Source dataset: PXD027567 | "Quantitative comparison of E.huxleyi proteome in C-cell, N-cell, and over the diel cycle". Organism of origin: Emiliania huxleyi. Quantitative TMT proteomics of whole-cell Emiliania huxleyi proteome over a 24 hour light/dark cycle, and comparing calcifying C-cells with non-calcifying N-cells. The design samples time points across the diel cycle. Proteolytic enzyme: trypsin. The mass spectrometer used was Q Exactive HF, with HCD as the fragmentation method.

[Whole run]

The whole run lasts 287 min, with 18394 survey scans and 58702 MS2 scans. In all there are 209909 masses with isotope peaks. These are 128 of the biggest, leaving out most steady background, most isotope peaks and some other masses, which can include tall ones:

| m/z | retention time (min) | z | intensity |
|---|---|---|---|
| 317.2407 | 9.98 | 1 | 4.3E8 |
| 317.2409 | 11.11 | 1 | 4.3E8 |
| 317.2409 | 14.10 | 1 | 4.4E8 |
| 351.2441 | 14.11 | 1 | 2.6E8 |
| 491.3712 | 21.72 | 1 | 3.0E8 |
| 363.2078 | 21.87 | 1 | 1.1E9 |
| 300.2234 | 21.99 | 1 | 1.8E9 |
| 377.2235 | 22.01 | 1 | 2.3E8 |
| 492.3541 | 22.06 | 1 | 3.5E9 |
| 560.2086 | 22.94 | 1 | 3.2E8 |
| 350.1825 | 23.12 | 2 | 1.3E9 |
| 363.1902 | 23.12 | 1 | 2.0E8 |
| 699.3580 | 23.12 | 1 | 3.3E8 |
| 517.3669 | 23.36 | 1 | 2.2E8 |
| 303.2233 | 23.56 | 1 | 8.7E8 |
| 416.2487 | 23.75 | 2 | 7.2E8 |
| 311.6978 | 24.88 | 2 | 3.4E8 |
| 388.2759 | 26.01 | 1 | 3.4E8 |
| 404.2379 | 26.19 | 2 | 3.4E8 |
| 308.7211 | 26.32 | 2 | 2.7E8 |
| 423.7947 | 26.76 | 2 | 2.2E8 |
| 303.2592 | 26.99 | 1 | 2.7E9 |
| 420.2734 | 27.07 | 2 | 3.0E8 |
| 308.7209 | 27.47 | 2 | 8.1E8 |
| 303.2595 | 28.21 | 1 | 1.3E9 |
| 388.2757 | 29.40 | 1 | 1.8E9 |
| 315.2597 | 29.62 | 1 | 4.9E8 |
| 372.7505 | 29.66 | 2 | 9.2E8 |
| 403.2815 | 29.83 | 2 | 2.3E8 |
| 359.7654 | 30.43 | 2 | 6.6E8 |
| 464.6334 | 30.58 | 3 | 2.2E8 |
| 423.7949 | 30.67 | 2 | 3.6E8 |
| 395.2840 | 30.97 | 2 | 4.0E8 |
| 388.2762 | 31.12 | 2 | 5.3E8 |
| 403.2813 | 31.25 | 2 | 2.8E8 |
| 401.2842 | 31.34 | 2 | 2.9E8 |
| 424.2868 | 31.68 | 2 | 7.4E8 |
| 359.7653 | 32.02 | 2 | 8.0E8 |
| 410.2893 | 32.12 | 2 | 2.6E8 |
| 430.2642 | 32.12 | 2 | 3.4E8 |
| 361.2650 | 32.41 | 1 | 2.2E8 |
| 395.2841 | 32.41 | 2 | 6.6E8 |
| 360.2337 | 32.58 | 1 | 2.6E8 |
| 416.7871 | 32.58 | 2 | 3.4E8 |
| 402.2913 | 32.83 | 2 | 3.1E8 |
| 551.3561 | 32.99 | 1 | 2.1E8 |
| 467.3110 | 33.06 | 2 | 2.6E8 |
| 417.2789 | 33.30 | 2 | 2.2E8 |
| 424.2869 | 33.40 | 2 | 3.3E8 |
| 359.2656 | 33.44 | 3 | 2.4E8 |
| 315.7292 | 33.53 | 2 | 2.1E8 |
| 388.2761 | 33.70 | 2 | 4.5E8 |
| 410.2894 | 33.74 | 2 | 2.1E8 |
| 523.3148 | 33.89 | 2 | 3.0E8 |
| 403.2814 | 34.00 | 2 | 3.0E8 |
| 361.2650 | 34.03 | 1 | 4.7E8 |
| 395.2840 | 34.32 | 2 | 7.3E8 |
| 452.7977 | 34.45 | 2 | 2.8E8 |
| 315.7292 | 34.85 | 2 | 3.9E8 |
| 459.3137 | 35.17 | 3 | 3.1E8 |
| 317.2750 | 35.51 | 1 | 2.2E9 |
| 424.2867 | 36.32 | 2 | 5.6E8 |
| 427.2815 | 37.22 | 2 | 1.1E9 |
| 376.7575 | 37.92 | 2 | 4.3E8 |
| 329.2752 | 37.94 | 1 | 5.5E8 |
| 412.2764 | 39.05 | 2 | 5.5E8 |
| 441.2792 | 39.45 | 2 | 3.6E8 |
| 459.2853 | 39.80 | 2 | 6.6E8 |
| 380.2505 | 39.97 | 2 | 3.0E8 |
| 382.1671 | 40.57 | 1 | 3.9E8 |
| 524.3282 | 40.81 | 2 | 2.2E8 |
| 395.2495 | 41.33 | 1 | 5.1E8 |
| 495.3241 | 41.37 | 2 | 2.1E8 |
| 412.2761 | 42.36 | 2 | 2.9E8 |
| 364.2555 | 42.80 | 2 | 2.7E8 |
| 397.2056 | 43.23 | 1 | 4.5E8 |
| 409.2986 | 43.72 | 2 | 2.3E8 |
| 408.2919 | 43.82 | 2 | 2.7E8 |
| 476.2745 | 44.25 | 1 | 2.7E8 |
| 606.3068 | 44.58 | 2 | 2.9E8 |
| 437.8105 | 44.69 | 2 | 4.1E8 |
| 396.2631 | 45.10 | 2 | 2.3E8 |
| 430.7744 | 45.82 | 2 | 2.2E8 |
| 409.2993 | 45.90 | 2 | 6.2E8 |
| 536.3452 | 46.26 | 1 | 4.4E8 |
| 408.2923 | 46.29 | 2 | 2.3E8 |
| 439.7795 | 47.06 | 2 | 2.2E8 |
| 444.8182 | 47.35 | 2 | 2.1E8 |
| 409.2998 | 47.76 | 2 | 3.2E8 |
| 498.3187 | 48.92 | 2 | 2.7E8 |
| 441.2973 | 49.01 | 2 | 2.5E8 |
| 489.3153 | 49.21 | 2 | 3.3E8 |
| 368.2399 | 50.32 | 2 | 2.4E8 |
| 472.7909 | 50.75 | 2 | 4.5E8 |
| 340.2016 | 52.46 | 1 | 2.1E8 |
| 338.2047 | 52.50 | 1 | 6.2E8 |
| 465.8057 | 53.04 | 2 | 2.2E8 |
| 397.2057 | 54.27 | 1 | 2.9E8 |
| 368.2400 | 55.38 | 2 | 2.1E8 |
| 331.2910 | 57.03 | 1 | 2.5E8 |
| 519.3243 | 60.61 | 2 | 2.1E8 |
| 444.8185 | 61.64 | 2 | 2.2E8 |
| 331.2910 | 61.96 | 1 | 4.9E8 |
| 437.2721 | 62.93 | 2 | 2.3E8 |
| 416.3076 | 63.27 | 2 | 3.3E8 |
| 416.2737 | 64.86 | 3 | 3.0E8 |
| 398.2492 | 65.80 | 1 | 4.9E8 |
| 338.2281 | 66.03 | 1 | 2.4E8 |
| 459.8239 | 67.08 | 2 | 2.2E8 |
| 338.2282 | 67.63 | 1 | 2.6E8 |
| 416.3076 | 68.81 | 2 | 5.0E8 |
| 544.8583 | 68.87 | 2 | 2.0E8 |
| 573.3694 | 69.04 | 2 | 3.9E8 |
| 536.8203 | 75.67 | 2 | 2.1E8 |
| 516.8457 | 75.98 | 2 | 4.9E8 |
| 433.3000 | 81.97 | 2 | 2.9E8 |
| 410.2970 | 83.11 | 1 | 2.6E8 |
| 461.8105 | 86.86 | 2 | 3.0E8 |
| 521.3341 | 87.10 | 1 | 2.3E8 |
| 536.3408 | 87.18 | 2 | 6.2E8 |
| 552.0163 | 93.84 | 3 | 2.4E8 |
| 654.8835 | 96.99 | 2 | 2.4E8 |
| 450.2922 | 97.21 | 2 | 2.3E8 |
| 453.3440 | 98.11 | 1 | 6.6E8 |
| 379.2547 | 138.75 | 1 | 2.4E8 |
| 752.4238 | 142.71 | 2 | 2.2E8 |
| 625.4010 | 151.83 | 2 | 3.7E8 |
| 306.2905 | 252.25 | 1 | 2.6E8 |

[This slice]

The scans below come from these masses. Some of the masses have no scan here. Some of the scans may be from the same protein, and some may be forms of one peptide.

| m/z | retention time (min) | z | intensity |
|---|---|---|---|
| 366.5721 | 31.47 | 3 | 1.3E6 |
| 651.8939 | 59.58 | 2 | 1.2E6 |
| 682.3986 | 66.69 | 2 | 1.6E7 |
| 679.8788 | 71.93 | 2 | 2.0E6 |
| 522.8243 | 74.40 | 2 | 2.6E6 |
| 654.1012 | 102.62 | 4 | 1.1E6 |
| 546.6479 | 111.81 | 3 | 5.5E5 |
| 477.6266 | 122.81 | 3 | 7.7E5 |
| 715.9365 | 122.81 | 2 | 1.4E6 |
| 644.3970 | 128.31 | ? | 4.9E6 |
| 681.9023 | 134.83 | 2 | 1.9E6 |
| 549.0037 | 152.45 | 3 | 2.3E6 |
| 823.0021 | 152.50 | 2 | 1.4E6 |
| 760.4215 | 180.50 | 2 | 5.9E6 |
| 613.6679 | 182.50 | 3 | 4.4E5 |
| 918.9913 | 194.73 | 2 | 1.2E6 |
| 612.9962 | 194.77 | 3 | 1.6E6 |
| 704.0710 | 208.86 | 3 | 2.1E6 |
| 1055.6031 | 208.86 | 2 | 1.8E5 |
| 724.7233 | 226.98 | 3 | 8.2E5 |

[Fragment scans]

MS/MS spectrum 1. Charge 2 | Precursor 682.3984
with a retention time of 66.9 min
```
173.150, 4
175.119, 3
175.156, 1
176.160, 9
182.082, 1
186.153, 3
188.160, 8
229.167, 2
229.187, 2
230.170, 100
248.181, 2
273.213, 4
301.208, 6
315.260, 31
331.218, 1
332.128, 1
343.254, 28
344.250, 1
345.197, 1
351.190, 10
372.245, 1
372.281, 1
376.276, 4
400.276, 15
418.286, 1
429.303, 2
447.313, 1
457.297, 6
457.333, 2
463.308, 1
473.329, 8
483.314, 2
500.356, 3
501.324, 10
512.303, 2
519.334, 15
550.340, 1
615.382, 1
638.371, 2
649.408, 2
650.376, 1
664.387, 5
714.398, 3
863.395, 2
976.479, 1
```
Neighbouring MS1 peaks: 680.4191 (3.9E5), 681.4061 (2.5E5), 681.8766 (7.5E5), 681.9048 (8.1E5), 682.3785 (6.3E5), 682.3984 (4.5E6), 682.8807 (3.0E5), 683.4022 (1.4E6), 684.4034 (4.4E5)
Fragment matches:
230.170 → intact tag
273.213 → a1+
301.208 → b1+
344.250 → a2+
372.245 → b2+
376.276 → y1+
463.308 → y2+
550.340 → y3+
649.408 → y4+
714.398 → b6+
Call: [TMT6plex]-AAGGLDVSSK[TMT6plex] isolated at M+1 (prob. 75%)
From: peptidylprolyl isomerase (EHUX00137_LOCUS27786, A0A6V2T2B2), if the peptide is right

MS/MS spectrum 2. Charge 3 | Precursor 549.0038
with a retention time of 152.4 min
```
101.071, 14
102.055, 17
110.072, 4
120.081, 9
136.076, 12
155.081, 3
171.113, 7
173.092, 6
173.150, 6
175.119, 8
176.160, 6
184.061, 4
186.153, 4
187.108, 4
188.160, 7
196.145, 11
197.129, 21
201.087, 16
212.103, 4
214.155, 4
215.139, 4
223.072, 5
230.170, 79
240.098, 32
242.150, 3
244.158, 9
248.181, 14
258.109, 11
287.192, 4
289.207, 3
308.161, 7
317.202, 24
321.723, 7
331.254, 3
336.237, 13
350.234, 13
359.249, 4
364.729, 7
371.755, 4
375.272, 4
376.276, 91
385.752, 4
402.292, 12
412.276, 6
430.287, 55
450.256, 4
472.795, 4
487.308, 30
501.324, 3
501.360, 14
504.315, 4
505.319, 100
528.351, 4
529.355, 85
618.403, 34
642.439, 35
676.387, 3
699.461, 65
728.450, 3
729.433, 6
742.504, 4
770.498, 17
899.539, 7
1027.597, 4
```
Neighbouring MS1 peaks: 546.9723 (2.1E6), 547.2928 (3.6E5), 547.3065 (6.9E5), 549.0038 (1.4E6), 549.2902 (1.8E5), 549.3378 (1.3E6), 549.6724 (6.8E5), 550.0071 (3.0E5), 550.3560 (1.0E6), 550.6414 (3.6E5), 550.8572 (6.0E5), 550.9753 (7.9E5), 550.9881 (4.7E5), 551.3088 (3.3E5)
Fragment matches:
101.071 → immonium Q
102.055 → immonium E
171.113 → LG internal
173.092 → AE-CO internal
201.087 → AE internal
214.155 → QI-CO internal
230.170 → intact tag
240.098 → EQ-H2O internal
242.150 → QI internal
244.158 → y2-H2O++
258.109 → EQ internal
289.207 → a1+
317.202 → b1+
359.249 → y1-NH3+
364.729 → y4-H2O++
376.276 → y1+
402.292 → a2+
412.276 → b2-H2O+
430.287 → b2+
487.308 → y2-H2O+
501.360 → a3+
505.319 → y2+
529.355 → b3+
618.403 → y3+
642.439 → b4+
699.461 → b5+
728.450 → y4-H2O+
729.433 → y4-NH3+
742.504 → a6+
770.498 → b6+
899.539 → b7+
1027.597 → b8+
Call: [TMT6plex]-SLVLGAEQIEK[TMT6plex] (prob. 99%)
From: Phospholipid/glycerol acyltransferase domain-containing protein (EHUX00137_LOCUS23146, A0A7S3SMW2)

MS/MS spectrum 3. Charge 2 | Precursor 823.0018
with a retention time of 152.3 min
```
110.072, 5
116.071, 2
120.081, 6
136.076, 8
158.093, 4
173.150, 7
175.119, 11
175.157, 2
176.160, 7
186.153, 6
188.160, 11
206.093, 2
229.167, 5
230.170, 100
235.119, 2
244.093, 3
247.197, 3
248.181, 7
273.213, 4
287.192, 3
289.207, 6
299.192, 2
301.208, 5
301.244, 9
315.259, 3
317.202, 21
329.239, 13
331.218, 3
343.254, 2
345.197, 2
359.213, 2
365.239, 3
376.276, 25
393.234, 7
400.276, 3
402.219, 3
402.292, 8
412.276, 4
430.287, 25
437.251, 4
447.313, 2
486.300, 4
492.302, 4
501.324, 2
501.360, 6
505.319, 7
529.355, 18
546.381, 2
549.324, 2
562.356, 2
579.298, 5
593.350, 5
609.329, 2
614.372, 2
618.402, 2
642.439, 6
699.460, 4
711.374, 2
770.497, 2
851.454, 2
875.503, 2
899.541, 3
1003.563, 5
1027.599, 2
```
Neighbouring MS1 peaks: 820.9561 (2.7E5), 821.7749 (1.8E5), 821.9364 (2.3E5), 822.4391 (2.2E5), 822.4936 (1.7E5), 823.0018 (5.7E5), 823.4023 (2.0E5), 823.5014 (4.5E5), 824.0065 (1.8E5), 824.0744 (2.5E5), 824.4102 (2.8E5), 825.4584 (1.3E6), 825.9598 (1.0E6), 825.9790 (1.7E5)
Same neutral mass as scan 2, in a different charge state and at about the same time. The peaks in common include scan 2's b4+, b5+, b6+, b7+, b8+, y1+, y2+ and y3+.
Fragment matches:
230.170 → intact tag
289.207 → a1+
317.202 → b1+
376.276 → y1+
402.292 → a2+
412.276 → b2-H2O+
430.287 → b2+
501.360 → a3+
505.319 → y2+
529.355 → b3+
618.402 → y3+
642.439 → b4+
699.460 → b5+
770.497 → b6+
875.503 → y5+
899.541 → b7+
1003.563 → y7+
1027.599 → b8+
Call: [TMT6plex]-SLVLGAEQIEK[TMT6plex] (prob. 99%)
From: Phospholipid/glycerol acyltransferase domain-containing protein (EHUX00137_LOCUS23146, A0A7S3SMW2)

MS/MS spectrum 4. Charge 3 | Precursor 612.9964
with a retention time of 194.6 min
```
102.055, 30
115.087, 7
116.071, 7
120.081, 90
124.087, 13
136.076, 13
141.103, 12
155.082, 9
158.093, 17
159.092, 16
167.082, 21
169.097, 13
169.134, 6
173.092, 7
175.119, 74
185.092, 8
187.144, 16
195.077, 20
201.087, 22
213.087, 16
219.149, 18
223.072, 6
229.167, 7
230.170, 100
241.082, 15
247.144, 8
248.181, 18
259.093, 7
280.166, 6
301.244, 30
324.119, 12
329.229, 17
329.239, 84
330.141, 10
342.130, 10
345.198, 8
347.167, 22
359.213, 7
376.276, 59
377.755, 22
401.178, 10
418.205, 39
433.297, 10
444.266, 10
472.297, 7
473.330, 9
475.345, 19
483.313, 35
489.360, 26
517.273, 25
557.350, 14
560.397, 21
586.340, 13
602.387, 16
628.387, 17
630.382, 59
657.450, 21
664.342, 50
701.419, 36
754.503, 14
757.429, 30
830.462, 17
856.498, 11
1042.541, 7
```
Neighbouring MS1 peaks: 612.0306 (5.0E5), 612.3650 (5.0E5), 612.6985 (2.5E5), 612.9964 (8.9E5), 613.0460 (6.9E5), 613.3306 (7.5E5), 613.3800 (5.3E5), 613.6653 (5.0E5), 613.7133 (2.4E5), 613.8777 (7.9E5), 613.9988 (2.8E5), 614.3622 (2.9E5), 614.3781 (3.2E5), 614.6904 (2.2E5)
Fragment matches:
102.055 → immonium E
120.081 → immonium F
155.082 → PG internal
158.093 → y1-NH3+
173.092 → AE-CO internal
175.119 → y1+
201.087 → AE internal
219.149 → FV-CO internal
230.170 → intact tag
241.082 → EE-H2O internal
247.144 → FV internal
259.093 → EE internal
301.244 → a1+
329.239 → b1+
330.141 → y3-NH3+
347.167 → y3+
401.178 → y4-NH3+
418.205 → y4+
483.313 → b3+
517.273 → y5+
602.387 → a4+
630.382 → b4+
664.342 → y6+
701.419 → b5+
830.462 → b6+
1042.541 → b8-H2O+
Call: [TMT6plex]-VPGFAEETIFVAGDR (prob. 99%)
From: Phospholipid/glycerol acyltransferase domain-containing protein (EHUX00137_LOCUS23146, A0A7S3SMW2)

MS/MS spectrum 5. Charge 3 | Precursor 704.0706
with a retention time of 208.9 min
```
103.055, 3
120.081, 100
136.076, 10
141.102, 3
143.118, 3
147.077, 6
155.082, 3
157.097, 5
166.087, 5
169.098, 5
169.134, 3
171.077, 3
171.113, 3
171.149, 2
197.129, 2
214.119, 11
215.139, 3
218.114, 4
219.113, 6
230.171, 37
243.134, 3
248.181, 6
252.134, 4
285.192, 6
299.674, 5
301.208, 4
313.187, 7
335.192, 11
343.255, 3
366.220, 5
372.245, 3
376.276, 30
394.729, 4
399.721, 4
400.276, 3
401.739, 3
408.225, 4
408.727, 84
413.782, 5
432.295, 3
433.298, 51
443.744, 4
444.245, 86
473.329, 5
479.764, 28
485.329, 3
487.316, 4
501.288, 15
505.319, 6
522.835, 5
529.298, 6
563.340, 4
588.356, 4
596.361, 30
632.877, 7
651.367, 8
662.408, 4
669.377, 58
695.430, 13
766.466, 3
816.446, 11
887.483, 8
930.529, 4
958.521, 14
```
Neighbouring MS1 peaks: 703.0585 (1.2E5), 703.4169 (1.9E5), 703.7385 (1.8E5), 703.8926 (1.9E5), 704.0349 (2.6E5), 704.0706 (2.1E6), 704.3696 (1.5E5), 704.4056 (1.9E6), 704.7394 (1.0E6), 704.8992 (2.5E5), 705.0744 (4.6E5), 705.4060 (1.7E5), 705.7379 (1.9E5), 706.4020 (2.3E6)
Fragment matches:
120.081 → immonium F
136.076 → immonium Y
141.102 → PA-CO internal
143.118 → AV-CO internal
169.098 → PA internal
171.113 → AV internal
219.113 → AF internal
230.171 → intact tag
301.208 → b1+
372.245 → b2+
376.276 → y1+
433.298 → y2+
501.288 → b3+
596.361 → y3+
651.367 → b5-H2O+
669.377 → b5+
695.430 → y4+
766.466 → y5+
816.446 → b6+
887.483 → b7+
930.529 → a8+
958.521 → b8+
Call: [TMT6plex]-AAEPAFAAVVSTAVYGK[TMT6plex] (prob. 99%)
From: Sugar phosphate transporter domain-containing protein (EHUX00137_LOCUS10154, A0A7S3W753)

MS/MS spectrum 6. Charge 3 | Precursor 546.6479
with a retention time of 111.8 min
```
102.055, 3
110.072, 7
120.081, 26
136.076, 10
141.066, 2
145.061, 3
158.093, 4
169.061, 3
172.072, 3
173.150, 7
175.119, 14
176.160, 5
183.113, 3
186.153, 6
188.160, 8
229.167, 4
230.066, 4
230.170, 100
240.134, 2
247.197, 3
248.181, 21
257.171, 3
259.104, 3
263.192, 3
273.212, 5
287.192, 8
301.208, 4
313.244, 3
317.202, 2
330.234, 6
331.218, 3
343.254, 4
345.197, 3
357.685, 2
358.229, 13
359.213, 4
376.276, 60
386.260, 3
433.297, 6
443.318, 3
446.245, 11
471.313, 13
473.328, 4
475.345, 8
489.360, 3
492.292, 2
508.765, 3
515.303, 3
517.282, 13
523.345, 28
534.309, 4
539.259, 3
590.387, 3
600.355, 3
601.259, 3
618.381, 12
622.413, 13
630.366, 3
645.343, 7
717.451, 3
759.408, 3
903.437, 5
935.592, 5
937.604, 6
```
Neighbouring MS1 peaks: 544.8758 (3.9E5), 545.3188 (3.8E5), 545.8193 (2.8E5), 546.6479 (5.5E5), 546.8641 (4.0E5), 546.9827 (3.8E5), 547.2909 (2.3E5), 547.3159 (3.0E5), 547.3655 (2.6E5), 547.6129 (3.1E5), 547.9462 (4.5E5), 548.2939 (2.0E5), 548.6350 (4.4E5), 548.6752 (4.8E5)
Fragment matches:
120.081 → immonium F
230.170 → intact tag
259.104 → SGN internal
331.218 → b1+
376.276 → y1+
446.245 → b2+
517.282 → b3+
523.345 → y2+
622.413 → y3+
645.343 → b4+
903.437 → b7+
Call: [TMT6plex]-TDAQSGNLVFK[TMT6plex] (prob. 99%)
From: peptidylprolyl isomerase (EHUX00137_LOCUS27786, A0A6V2T2B2)

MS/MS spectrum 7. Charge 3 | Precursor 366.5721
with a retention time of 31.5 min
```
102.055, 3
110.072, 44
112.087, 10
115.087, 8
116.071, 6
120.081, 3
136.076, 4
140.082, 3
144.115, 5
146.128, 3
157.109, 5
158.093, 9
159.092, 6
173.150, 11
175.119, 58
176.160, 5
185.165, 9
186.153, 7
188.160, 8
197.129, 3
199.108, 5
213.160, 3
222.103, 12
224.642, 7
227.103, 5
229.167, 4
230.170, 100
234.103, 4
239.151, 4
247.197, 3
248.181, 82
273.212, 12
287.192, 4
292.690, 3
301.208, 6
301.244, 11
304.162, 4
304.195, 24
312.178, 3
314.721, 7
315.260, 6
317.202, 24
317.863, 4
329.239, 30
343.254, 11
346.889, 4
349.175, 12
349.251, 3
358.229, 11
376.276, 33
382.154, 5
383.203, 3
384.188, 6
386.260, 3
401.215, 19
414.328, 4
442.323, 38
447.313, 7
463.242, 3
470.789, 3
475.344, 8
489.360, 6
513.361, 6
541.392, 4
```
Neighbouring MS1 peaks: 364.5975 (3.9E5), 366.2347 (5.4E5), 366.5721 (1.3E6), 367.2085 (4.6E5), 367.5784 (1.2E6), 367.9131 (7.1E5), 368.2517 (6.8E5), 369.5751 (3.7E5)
Fragment matches:
102.055 → immonium E
112.087 → immonium R-NH3
157.109 → y1-H2O+
158.093 → y1-NH3+
175.119 → y1+
230.170 → intact tag
301.244 → a1+
304.162 → y2+
329.239 → b1+
349.251 → b4++
383.203 → y3-H2O+
384.188 → y3-NH3+
401.215 → y3+
414.328 → a2+
442.323 → b2+
541.392 → b3+
Call: [TMT6plex]-VLVRPER (prob. 99%)
From: peptidylprolyl isomerase (EHUX00137_LOCUS27786, A0A6V2T2B2)

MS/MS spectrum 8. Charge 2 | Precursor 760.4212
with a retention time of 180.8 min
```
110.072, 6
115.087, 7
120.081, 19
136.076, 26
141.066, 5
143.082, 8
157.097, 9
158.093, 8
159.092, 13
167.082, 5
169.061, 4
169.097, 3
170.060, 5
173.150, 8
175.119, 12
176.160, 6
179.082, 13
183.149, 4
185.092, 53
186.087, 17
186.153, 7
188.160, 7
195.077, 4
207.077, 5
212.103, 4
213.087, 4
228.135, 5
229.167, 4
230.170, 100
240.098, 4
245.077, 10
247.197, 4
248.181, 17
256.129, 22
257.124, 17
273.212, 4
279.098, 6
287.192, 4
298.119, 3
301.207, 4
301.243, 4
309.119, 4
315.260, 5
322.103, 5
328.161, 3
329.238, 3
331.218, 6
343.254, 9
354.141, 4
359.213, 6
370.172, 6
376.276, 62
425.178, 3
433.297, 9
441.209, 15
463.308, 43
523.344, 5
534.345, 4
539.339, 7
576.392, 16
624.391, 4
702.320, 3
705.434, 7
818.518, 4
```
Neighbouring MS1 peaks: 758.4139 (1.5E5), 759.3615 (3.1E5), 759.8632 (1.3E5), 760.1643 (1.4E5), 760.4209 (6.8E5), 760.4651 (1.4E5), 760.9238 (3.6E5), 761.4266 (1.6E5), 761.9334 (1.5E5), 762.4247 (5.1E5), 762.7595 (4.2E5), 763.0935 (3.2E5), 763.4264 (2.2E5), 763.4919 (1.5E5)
Fragment matches:
120.081 → immonium F
157.097 → a2+
167.082 → b2-H2O+
185.092 → b2+
228.135 → a3+
230.170 → intact tag
256.129 → b3+
257.124 → AAN internal
328.161 → AANA internal
370.172 → b4+
376.276 → y1+
441.209 → b5+
463.308 → y2+
576.392 → y3+
702.320 → b7+
705.434 → y4+
818.518 → y5+
Call: [Acetyl]-AAANANFLEISK[TMT6plex] (prob. 99%)
From: Nuclear transport factor 2 (EHUX00137_LOCUS25950, A0A7S3STN2)

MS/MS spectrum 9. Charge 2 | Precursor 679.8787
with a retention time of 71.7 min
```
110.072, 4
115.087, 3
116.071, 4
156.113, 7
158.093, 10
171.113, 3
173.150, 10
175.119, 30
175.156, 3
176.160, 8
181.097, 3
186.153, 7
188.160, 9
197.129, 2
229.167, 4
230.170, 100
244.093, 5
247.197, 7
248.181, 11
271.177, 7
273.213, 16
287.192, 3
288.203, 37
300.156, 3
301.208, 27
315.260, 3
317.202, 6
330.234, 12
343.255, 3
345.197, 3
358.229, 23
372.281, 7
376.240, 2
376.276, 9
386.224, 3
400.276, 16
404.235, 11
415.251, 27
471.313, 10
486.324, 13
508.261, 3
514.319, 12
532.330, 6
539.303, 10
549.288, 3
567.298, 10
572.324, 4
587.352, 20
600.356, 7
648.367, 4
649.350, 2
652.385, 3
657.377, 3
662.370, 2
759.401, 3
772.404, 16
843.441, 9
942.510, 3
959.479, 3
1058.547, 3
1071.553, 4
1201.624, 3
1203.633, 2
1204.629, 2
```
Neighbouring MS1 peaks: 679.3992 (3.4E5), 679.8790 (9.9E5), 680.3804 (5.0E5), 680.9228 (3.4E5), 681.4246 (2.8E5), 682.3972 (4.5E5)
Fragment matches:
158.093 → y1-NH3+
175.119 → y1+
230.170 → intact tag
244.093 → GDA internal
271.177 → y2-NH3+
273.213 → a1+
288.203 → y2+
300.156 → VAE internal
301.208 → b1+
372.281 → a2+
400.276 → b2+
471.313 → b3+
587.352 → y5+
600.356 → b4+
657.377 → b5+
759.401 → y7+
772.404 → b6+
843.441 → b7+
942.510 → b8+
959.479 → y9+
1058.547 → y10+
1071.553 → b9+
Call: [TMT6plex]-AVAEGDAVEIR (prob. 99%)
From: peptidylprolyl isomerase (EHUX00137_LOCUS27786, A0A6V2T2B2)

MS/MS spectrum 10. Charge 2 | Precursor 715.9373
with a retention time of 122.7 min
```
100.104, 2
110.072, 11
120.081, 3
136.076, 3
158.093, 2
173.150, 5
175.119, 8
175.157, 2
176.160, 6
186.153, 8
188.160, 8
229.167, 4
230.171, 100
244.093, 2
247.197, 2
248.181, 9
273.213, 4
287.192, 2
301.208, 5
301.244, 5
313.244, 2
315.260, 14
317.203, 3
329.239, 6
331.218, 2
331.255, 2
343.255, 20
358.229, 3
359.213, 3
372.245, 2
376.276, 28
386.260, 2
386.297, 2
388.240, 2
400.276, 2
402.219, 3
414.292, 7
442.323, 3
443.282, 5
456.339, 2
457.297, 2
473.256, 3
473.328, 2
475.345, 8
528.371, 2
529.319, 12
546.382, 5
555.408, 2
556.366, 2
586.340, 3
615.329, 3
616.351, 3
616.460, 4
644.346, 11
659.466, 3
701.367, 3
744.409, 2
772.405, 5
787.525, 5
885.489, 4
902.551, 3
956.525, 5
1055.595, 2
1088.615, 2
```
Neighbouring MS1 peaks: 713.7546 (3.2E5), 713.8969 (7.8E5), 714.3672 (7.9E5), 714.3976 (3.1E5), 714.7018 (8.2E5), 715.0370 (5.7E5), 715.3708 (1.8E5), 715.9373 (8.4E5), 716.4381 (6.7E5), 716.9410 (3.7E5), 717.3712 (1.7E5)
Fragment matches:
230.171 → intact tag
244.093 → DGA internal
315.260 → a1+
343.255 → b1+
376.276 → y1+
386.297 → a2+
414.292 → b2+
475.345 → y2+
528.371 → y3-H2O+
529.319 → b3+
546.382 → y3+
616.351 → a4+
644.346 → b4+
659.466 → y4+
701.367 → b5+
744.409 → a6+
772.405 → b6+
787.525 → y6+
885.489 → b7+
902.551 → y7+
956.525 → b8+
1055.595 → b9+
1088.615 → y9+
Call: [TMT6plex]-IADDGALAVK[TMT6plex] (prob. 99%)
From: Phospholipid/glycerol acyltransferase domain-containing protein (EHUX00137_LOCUS23146, A0A7S3SMW2)

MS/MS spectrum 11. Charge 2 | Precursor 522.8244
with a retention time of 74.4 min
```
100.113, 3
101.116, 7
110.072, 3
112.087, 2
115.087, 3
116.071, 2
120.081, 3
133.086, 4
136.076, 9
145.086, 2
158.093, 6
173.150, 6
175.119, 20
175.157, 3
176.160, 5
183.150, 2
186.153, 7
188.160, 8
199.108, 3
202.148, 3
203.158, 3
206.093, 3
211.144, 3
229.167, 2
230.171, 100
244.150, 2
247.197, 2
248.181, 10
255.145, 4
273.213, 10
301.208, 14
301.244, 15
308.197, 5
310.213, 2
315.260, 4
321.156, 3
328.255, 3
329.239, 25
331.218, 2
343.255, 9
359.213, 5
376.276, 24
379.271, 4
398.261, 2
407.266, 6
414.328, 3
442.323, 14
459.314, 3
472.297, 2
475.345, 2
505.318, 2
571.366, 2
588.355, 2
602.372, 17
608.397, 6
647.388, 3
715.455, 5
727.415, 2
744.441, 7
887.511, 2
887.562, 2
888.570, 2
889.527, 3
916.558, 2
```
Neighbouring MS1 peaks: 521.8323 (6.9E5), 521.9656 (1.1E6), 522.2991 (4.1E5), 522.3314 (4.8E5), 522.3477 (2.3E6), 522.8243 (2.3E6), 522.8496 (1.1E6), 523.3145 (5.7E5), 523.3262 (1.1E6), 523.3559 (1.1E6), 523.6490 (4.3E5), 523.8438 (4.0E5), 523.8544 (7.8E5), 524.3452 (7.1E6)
Fragment matches:
112.087 → immonium R-NH3
136.076 → immonium Y
158.093 → y1-NH3+
175.119 → y1+
230.171 → intact tag
273.213 → a1+
301.208 → b1+
321.156 → y2-NH3+
398.261 → b2+
608.397 → b4+
647.388 → y5+
727.415 → y6-NH3+
744.441 → y6+
Call: [TMT6plex]-APPLVYR (prob. 95%)
From: Uncharacterized protein (EHUX00137_LOCUS30714, A0A7S3T1L3)

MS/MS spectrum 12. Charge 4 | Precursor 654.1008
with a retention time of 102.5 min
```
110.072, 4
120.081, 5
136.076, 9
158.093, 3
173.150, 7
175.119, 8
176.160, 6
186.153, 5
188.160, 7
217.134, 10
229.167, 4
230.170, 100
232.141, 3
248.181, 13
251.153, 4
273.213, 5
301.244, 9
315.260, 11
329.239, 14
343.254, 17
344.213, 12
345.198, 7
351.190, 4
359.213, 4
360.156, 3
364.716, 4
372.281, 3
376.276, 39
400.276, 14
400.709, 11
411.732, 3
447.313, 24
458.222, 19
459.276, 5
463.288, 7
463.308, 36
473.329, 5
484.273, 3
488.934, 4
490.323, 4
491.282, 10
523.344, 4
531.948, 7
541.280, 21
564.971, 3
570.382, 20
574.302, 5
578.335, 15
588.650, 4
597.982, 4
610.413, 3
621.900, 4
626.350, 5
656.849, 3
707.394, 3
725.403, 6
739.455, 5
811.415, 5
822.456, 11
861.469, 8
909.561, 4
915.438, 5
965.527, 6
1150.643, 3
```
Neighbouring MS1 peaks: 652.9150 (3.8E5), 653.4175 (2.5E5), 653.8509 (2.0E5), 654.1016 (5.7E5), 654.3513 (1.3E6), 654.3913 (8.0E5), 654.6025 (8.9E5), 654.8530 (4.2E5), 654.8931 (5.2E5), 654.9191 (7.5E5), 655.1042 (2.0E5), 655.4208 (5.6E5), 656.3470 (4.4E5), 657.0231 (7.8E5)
Fragment matches:
120.081 → immonium F
136.076 → immonium Y
230.170 → intact tag
251.153 → b2++
345.198 → b1+
360.156 → PFD internal
376.276 → y1+
400.709 → b5++
411.732 → y5++
458.222 → b6++
463.308 → y2+
484.273 → b2-NH3+
541.280 → b10+++
574.302 → b11+++
578.335 → y3+
597.982 → b12+++
656.849 → b8-NH3++
707.394 → y4-H2O+
725.403 → y4+
811.415 → b10++
822.456 → y5+
915.438 → b6+
Call: [TMT6plex]-DRPSDDGK[TMT6plex]YEVAPFDSK[TMT6plex] (prob. 99%)
From: Phospholipid/glycerol acyltransferase domain-containing protein (EHUX00137_LOCUS23146, A0A7S3SMW2)

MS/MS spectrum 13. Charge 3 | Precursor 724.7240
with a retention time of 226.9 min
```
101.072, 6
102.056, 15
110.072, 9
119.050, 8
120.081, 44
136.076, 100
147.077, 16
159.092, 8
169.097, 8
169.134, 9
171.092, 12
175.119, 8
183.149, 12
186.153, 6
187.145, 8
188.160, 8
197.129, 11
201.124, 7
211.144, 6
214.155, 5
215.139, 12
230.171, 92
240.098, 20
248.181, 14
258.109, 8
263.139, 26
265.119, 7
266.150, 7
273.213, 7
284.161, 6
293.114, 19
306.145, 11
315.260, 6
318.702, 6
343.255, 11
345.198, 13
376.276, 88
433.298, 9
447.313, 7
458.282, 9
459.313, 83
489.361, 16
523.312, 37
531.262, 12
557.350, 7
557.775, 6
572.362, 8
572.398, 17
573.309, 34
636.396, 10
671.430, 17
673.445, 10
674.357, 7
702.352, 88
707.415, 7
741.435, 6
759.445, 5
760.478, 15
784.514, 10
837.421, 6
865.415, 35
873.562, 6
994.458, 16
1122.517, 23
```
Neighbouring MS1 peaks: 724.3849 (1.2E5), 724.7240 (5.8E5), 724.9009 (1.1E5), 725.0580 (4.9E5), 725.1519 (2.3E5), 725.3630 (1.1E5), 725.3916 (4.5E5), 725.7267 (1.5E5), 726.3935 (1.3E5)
Fragment matches:
101.072 → immonium Q
102.056 → immonium E
136.076 → immonium Y
230.171 → intact tag
318.702 → y3++
345.198 → b1+
376.276 → y1+
458.282 → b2+
459.313 → y2-CH4SO+
523.312 → y2+
572.398 → y3-CH4SO+
573.309 → b3+
636.396 → y3+
673.445 → y4-CH4SO+
674.357 → a4+
702.352 → b4+
760.478 → y5-CH4SO+
837.421 → a5+
865.415 → b5+
873.562 → y6-CH4SO+
994.458 → b6+
1122.517 → b7+
Call: [TMT6plex]-DLDEYEQILSTLM[Oxidation]K[TMT6plex] (prob. 99%)
From: Phospholipid/glycerol acyltransferase domain-containing protein (EHUX00137_LOCUS23146, A0A7S3SMW2)

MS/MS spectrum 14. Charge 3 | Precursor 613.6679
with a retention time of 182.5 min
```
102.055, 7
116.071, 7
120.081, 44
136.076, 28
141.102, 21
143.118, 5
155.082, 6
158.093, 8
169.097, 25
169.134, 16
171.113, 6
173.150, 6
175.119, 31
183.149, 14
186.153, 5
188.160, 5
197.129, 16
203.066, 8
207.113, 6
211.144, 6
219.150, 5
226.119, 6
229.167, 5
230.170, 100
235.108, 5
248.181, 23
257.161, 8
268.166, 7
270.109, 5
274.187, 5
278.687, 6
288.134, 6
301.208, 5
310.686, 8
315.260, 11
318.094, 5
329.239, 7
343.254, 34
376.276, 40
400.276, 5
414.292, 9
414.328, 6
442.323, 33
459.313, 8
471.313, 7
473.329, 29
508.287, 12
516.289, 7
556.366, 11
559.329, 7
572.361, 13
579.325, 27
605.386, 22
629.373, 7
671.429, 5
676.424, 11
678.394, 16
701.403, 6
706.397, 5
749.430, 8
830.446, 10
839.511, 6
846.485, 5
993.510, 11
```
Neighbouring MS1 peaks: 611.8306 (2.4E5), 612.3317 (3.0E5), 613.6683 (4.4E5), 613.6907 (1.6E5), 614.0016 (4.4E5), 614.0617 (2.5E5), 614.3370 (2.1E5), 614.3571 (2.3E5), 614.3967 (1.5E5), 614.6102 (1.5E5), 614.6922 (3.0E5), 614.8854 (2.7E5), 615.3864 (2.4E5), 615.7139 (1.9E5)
Fragment matches:
120.081 → immonium F
136.076 → immonium Y
158.093 → y1-NH3+
175.119 → y1+
230.170 → intact tag
257.161 → y2-NH3+
268.166 → PAV internal
274.187 → y2+
315.260 → a1+
318.094 → SDD internal
343.254 → b1+
414.328 → a2+
442.323 → b2+
508.287 → y4+
579.325 → y5+
605.386 → b3+
676.424 → b4+
678.394 → y6+
749.430 → y7+
846.485 → y8+
993.510 → b7+
Call: [TMT6plex]-LVYASDDPAVASFVR (prob. 99%)
From: Uncharacterized protein (EHUX00137_LOCUS30714, A0A7S3T1L3)

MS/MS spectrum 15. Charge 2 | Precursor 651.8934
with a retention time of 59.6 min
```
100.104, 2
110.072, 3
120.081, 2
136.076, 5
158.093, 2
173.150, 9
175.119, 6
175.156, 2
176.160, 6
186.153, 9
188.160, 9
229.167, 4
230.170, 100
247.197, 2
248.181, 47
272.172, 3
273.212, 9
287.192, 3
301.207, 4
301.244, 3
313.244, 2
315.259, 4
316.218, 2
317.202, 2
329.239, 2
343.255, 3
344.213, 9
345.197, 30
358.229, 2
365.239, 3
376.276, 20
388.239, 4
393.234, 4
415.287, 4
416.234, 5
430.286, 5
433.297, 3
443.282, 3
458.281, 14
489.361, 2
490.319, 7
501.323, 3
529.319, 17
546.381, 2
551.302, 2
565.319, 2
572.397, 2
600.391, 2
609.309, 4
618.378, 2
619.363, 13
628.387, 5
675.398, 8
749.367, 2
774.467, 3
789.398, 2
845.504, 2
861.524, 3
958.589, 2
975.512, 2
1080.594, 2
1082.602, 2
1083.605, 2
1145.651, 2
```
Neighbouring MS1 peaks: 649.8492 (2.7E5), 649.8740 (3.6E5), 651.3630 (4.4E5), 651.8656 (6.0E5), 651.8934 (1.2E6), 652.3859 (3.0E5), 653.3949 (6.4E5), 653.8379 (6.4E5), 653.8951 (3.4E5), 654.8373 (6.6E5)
Fragment matches:
230.170 → intact tag
317.202 → a1+
345.197 → b1+
376.276 → y1+
415.287 → y2-H2O+
430.286 → a2+
433.297 → y2+
458.281 → b2+
490.319 → y3+
501.323 → a3+
529.319 → b3+
600.391 → a4+
618.378 → y4+
628.387 → b4+
675.398 → y5+
774.467 → y6+
845.504 → y7+
958.589 → y8+
Call: [TMT6plex]-DLAVGQGGK[TMT6plex] (prob. 99%)
From: peptidylprolyl isomerase (EHUX00137_LOCUS27786, A0A6V2T2B2)

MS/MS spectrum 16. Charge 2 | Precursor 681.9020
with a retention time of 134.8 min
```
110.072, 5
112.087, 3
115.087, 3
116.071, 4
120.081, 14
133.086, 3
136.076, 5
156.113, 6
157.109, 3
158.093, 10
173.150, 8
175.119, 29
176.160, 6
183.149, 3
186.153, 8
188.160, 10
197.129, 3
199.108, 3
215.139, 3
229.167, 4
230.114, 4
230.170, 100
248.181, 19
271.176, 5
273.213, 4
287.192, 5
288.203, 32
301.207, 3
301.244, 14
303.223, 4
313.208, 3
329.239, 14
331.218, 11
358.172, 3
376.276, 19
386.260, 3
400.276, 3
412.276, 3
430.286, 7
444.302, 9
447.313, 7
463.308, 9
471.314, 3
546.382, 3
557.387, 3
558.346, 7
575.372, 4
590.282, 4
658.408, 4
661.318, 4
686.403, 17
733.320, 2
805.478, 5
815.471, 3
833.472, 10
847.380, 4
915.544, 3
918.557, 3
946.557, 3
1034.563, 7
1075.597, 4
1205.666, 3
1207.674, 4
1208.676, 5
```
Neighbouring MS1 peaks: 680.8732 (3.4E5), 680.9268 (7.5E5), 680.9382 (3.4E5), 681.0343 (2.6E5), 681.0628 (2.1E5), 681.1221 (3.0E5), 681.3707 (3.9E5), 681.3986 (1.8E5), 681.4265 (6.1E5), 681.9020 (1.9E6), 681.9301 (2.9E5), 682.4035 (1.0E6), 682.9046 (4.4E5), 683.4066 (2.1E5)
Fragment matches:
112.087 → immonium R-NH3
120.081 → immonium F
157.109 → y1-H2O+
158.093 → y1-NH3+
175.119 → y1+
230.170 → intact tag
271.176 → y2-NH3+
288.203 → y2+
301.244 → a1+
329.239 → b1+
358.172 → TQQ internal
412.276 → b2-H2O+
430.286 → b2+
558.346 → b3+
658.408 → a4+
686.403 → b4+
805.478 → a5+
833.472 → b5+
918.557 → a6+
946.557 → b6+
1034.563 → y8+
1075.597 → b7+
Call: [TMT6plex]-VTQQFIEIR (prob. 99%)
From: Uncharacterized protein (EHUX00137_LOCUS30714, A0A7S3T1L3)

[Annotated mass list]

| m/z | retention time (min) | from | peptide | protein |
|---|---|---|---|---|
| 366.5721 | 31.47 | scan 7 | [TMT6plex]-VLVRPER | peptidylprolyl isomerase (A0A6V2T2B2) |
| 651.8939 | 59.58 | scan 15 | [TMT6plex]-DLAVGQGGK[TMT6plex] | peptidylprolyl isomerase (A0A6V2T2B2) |
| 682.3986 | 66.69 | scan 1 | [TMT6plex]-AAGGLDVSSK[TMT6plex] isolated at M+1 (uncertain) | peptidylprolyl isomerase (A0A6V2T2B2), if the peptide is right |
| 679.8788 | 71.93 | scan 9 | [TMT6plex]-AVAEGDAVEIR | peptidylprolyl isomerase (A0A6V2T2B2) |
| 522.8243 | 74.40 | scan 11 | [TMT6plex]-APPLVYR | Uncharacterized protein (A0A7S3T1L3) |
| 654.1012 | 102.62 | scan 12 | [TMT6plex]-DRPSDDGK[TMT6plex]YEVAPFDSK[TMT6plex] | Phospholipid/glycerol acyltransferase domain-containing protein (A0A7S3SMW2) |
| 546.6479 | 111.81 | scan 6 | [TMT6plex]-TDAQSGNLVFK[TMT6plex] | peptidylprolyl isomerase (A0A6V2T2B2) |
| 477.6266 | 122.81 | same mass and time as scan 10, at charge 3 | [TMT6plex]-IADDGALAVK[TMT6plex] | Phospholipid/glycerol acyltransferase domain-containing protein (A0A7S3SMW2) |
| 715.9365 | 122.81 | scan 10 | [TMT6plex]-IADDGALAVK[TMT6plex] | Phospholipid/glycerol acyltransferase domain-containing protein (A0A7S3SMW2) |
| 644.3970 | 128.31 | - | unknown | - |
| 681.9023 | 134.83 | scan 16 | [TMT6plex]-VTQQFIEIR | Uncharacterized protein (A0A7S3T1L3) |
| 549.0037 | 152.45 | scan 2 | [TMT6plex]-SLVLGAEQIEK[TMT6plex] | Phospholipid/glycerol acyltransferase domain-containing protein (A0A7S3SMW2) |
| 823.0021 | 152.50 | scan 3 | [TMT6plex]-SLVLGAEQIEK[TMT6plex] | Phospholipid/glycerol acyltransferase domain-containing protein (A0A7S3SMW2) |
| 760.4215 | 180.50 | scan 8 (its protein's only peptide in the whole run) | [Acetyl]-AAANANFLEISK[TMT6plex] | Nuclear transport factor 2 (A0A7S3STN2) (rests on one peptide) |
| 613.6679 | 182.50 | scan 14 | [TMT6plex]-LVYASDDPAVASFVR | Uncharacterized protein (A0A7S3T1L3) |
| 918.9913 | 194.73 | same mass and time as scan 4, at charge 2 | [TMT6plex]-VPGFAEETIFVAGDR | Phospholipid/glycerol acyltransferase domain-containing protein (A0A7S3SMW2) |
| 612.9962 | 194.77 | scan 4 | [TMT6plex]-VPGFAEETIFVAGDR | Phospholipid/glycerol acyltransferase domain-containing protein (A0A7S3SMW2) |
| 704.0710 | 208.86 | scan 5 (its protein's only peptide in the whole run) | [TMT6plex]-AAEPAFAAVVSTAVYGK[TMT6plex] | Sugar phosphate transporter domain-containing protein (A0A7S3W753) (rests on one peptide) |
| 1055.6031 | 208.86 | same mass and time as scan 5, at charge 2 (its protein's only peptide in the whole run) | [TMT6plex]-AAEPAFAAVVSTAVYGK[TMT6plex] | Sugar phosphate transporter domain-containing protein (A0A7S3W753) (rests on one peptide) |
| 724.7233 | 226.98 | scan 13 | [TMT6plex]-DLDEYEQILSTLM[Oxidation]K[TMT6plex] | Phospholipid/glycerol acyltransferase domain-containing protein (A0A7S3SMW2) |

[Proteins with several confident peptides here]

- Scans 2, 3, 4, 10, 12 and 13: 5 peptides of Phospholipid/glycerol acyltransferase domain-containing protein (EHUX00137_LOCUS23146, A0A7S3SMW2). These scans cover residues 58-67, 117-130, 172-182, 216-230 and 296-312 of its 423 residues.
- Scans 6, 7, 9 and 15: 4 peptides of peptidylprolyl isomerase (EHUX00137_LOCUS27786, A0A6V2T2B2). These scans cover residues 101-120, 185-191 and 215-225 of its 308 residues. Scan 1 may belong here too.
- Scans 11, 14 and 16: 3 peptides of Uncharacterized protein (EHUX00137_LOCUS30714, A0A7S3T1L3). These scans cover residues 65-71, 143-151 and 234-248 of its 307 residues.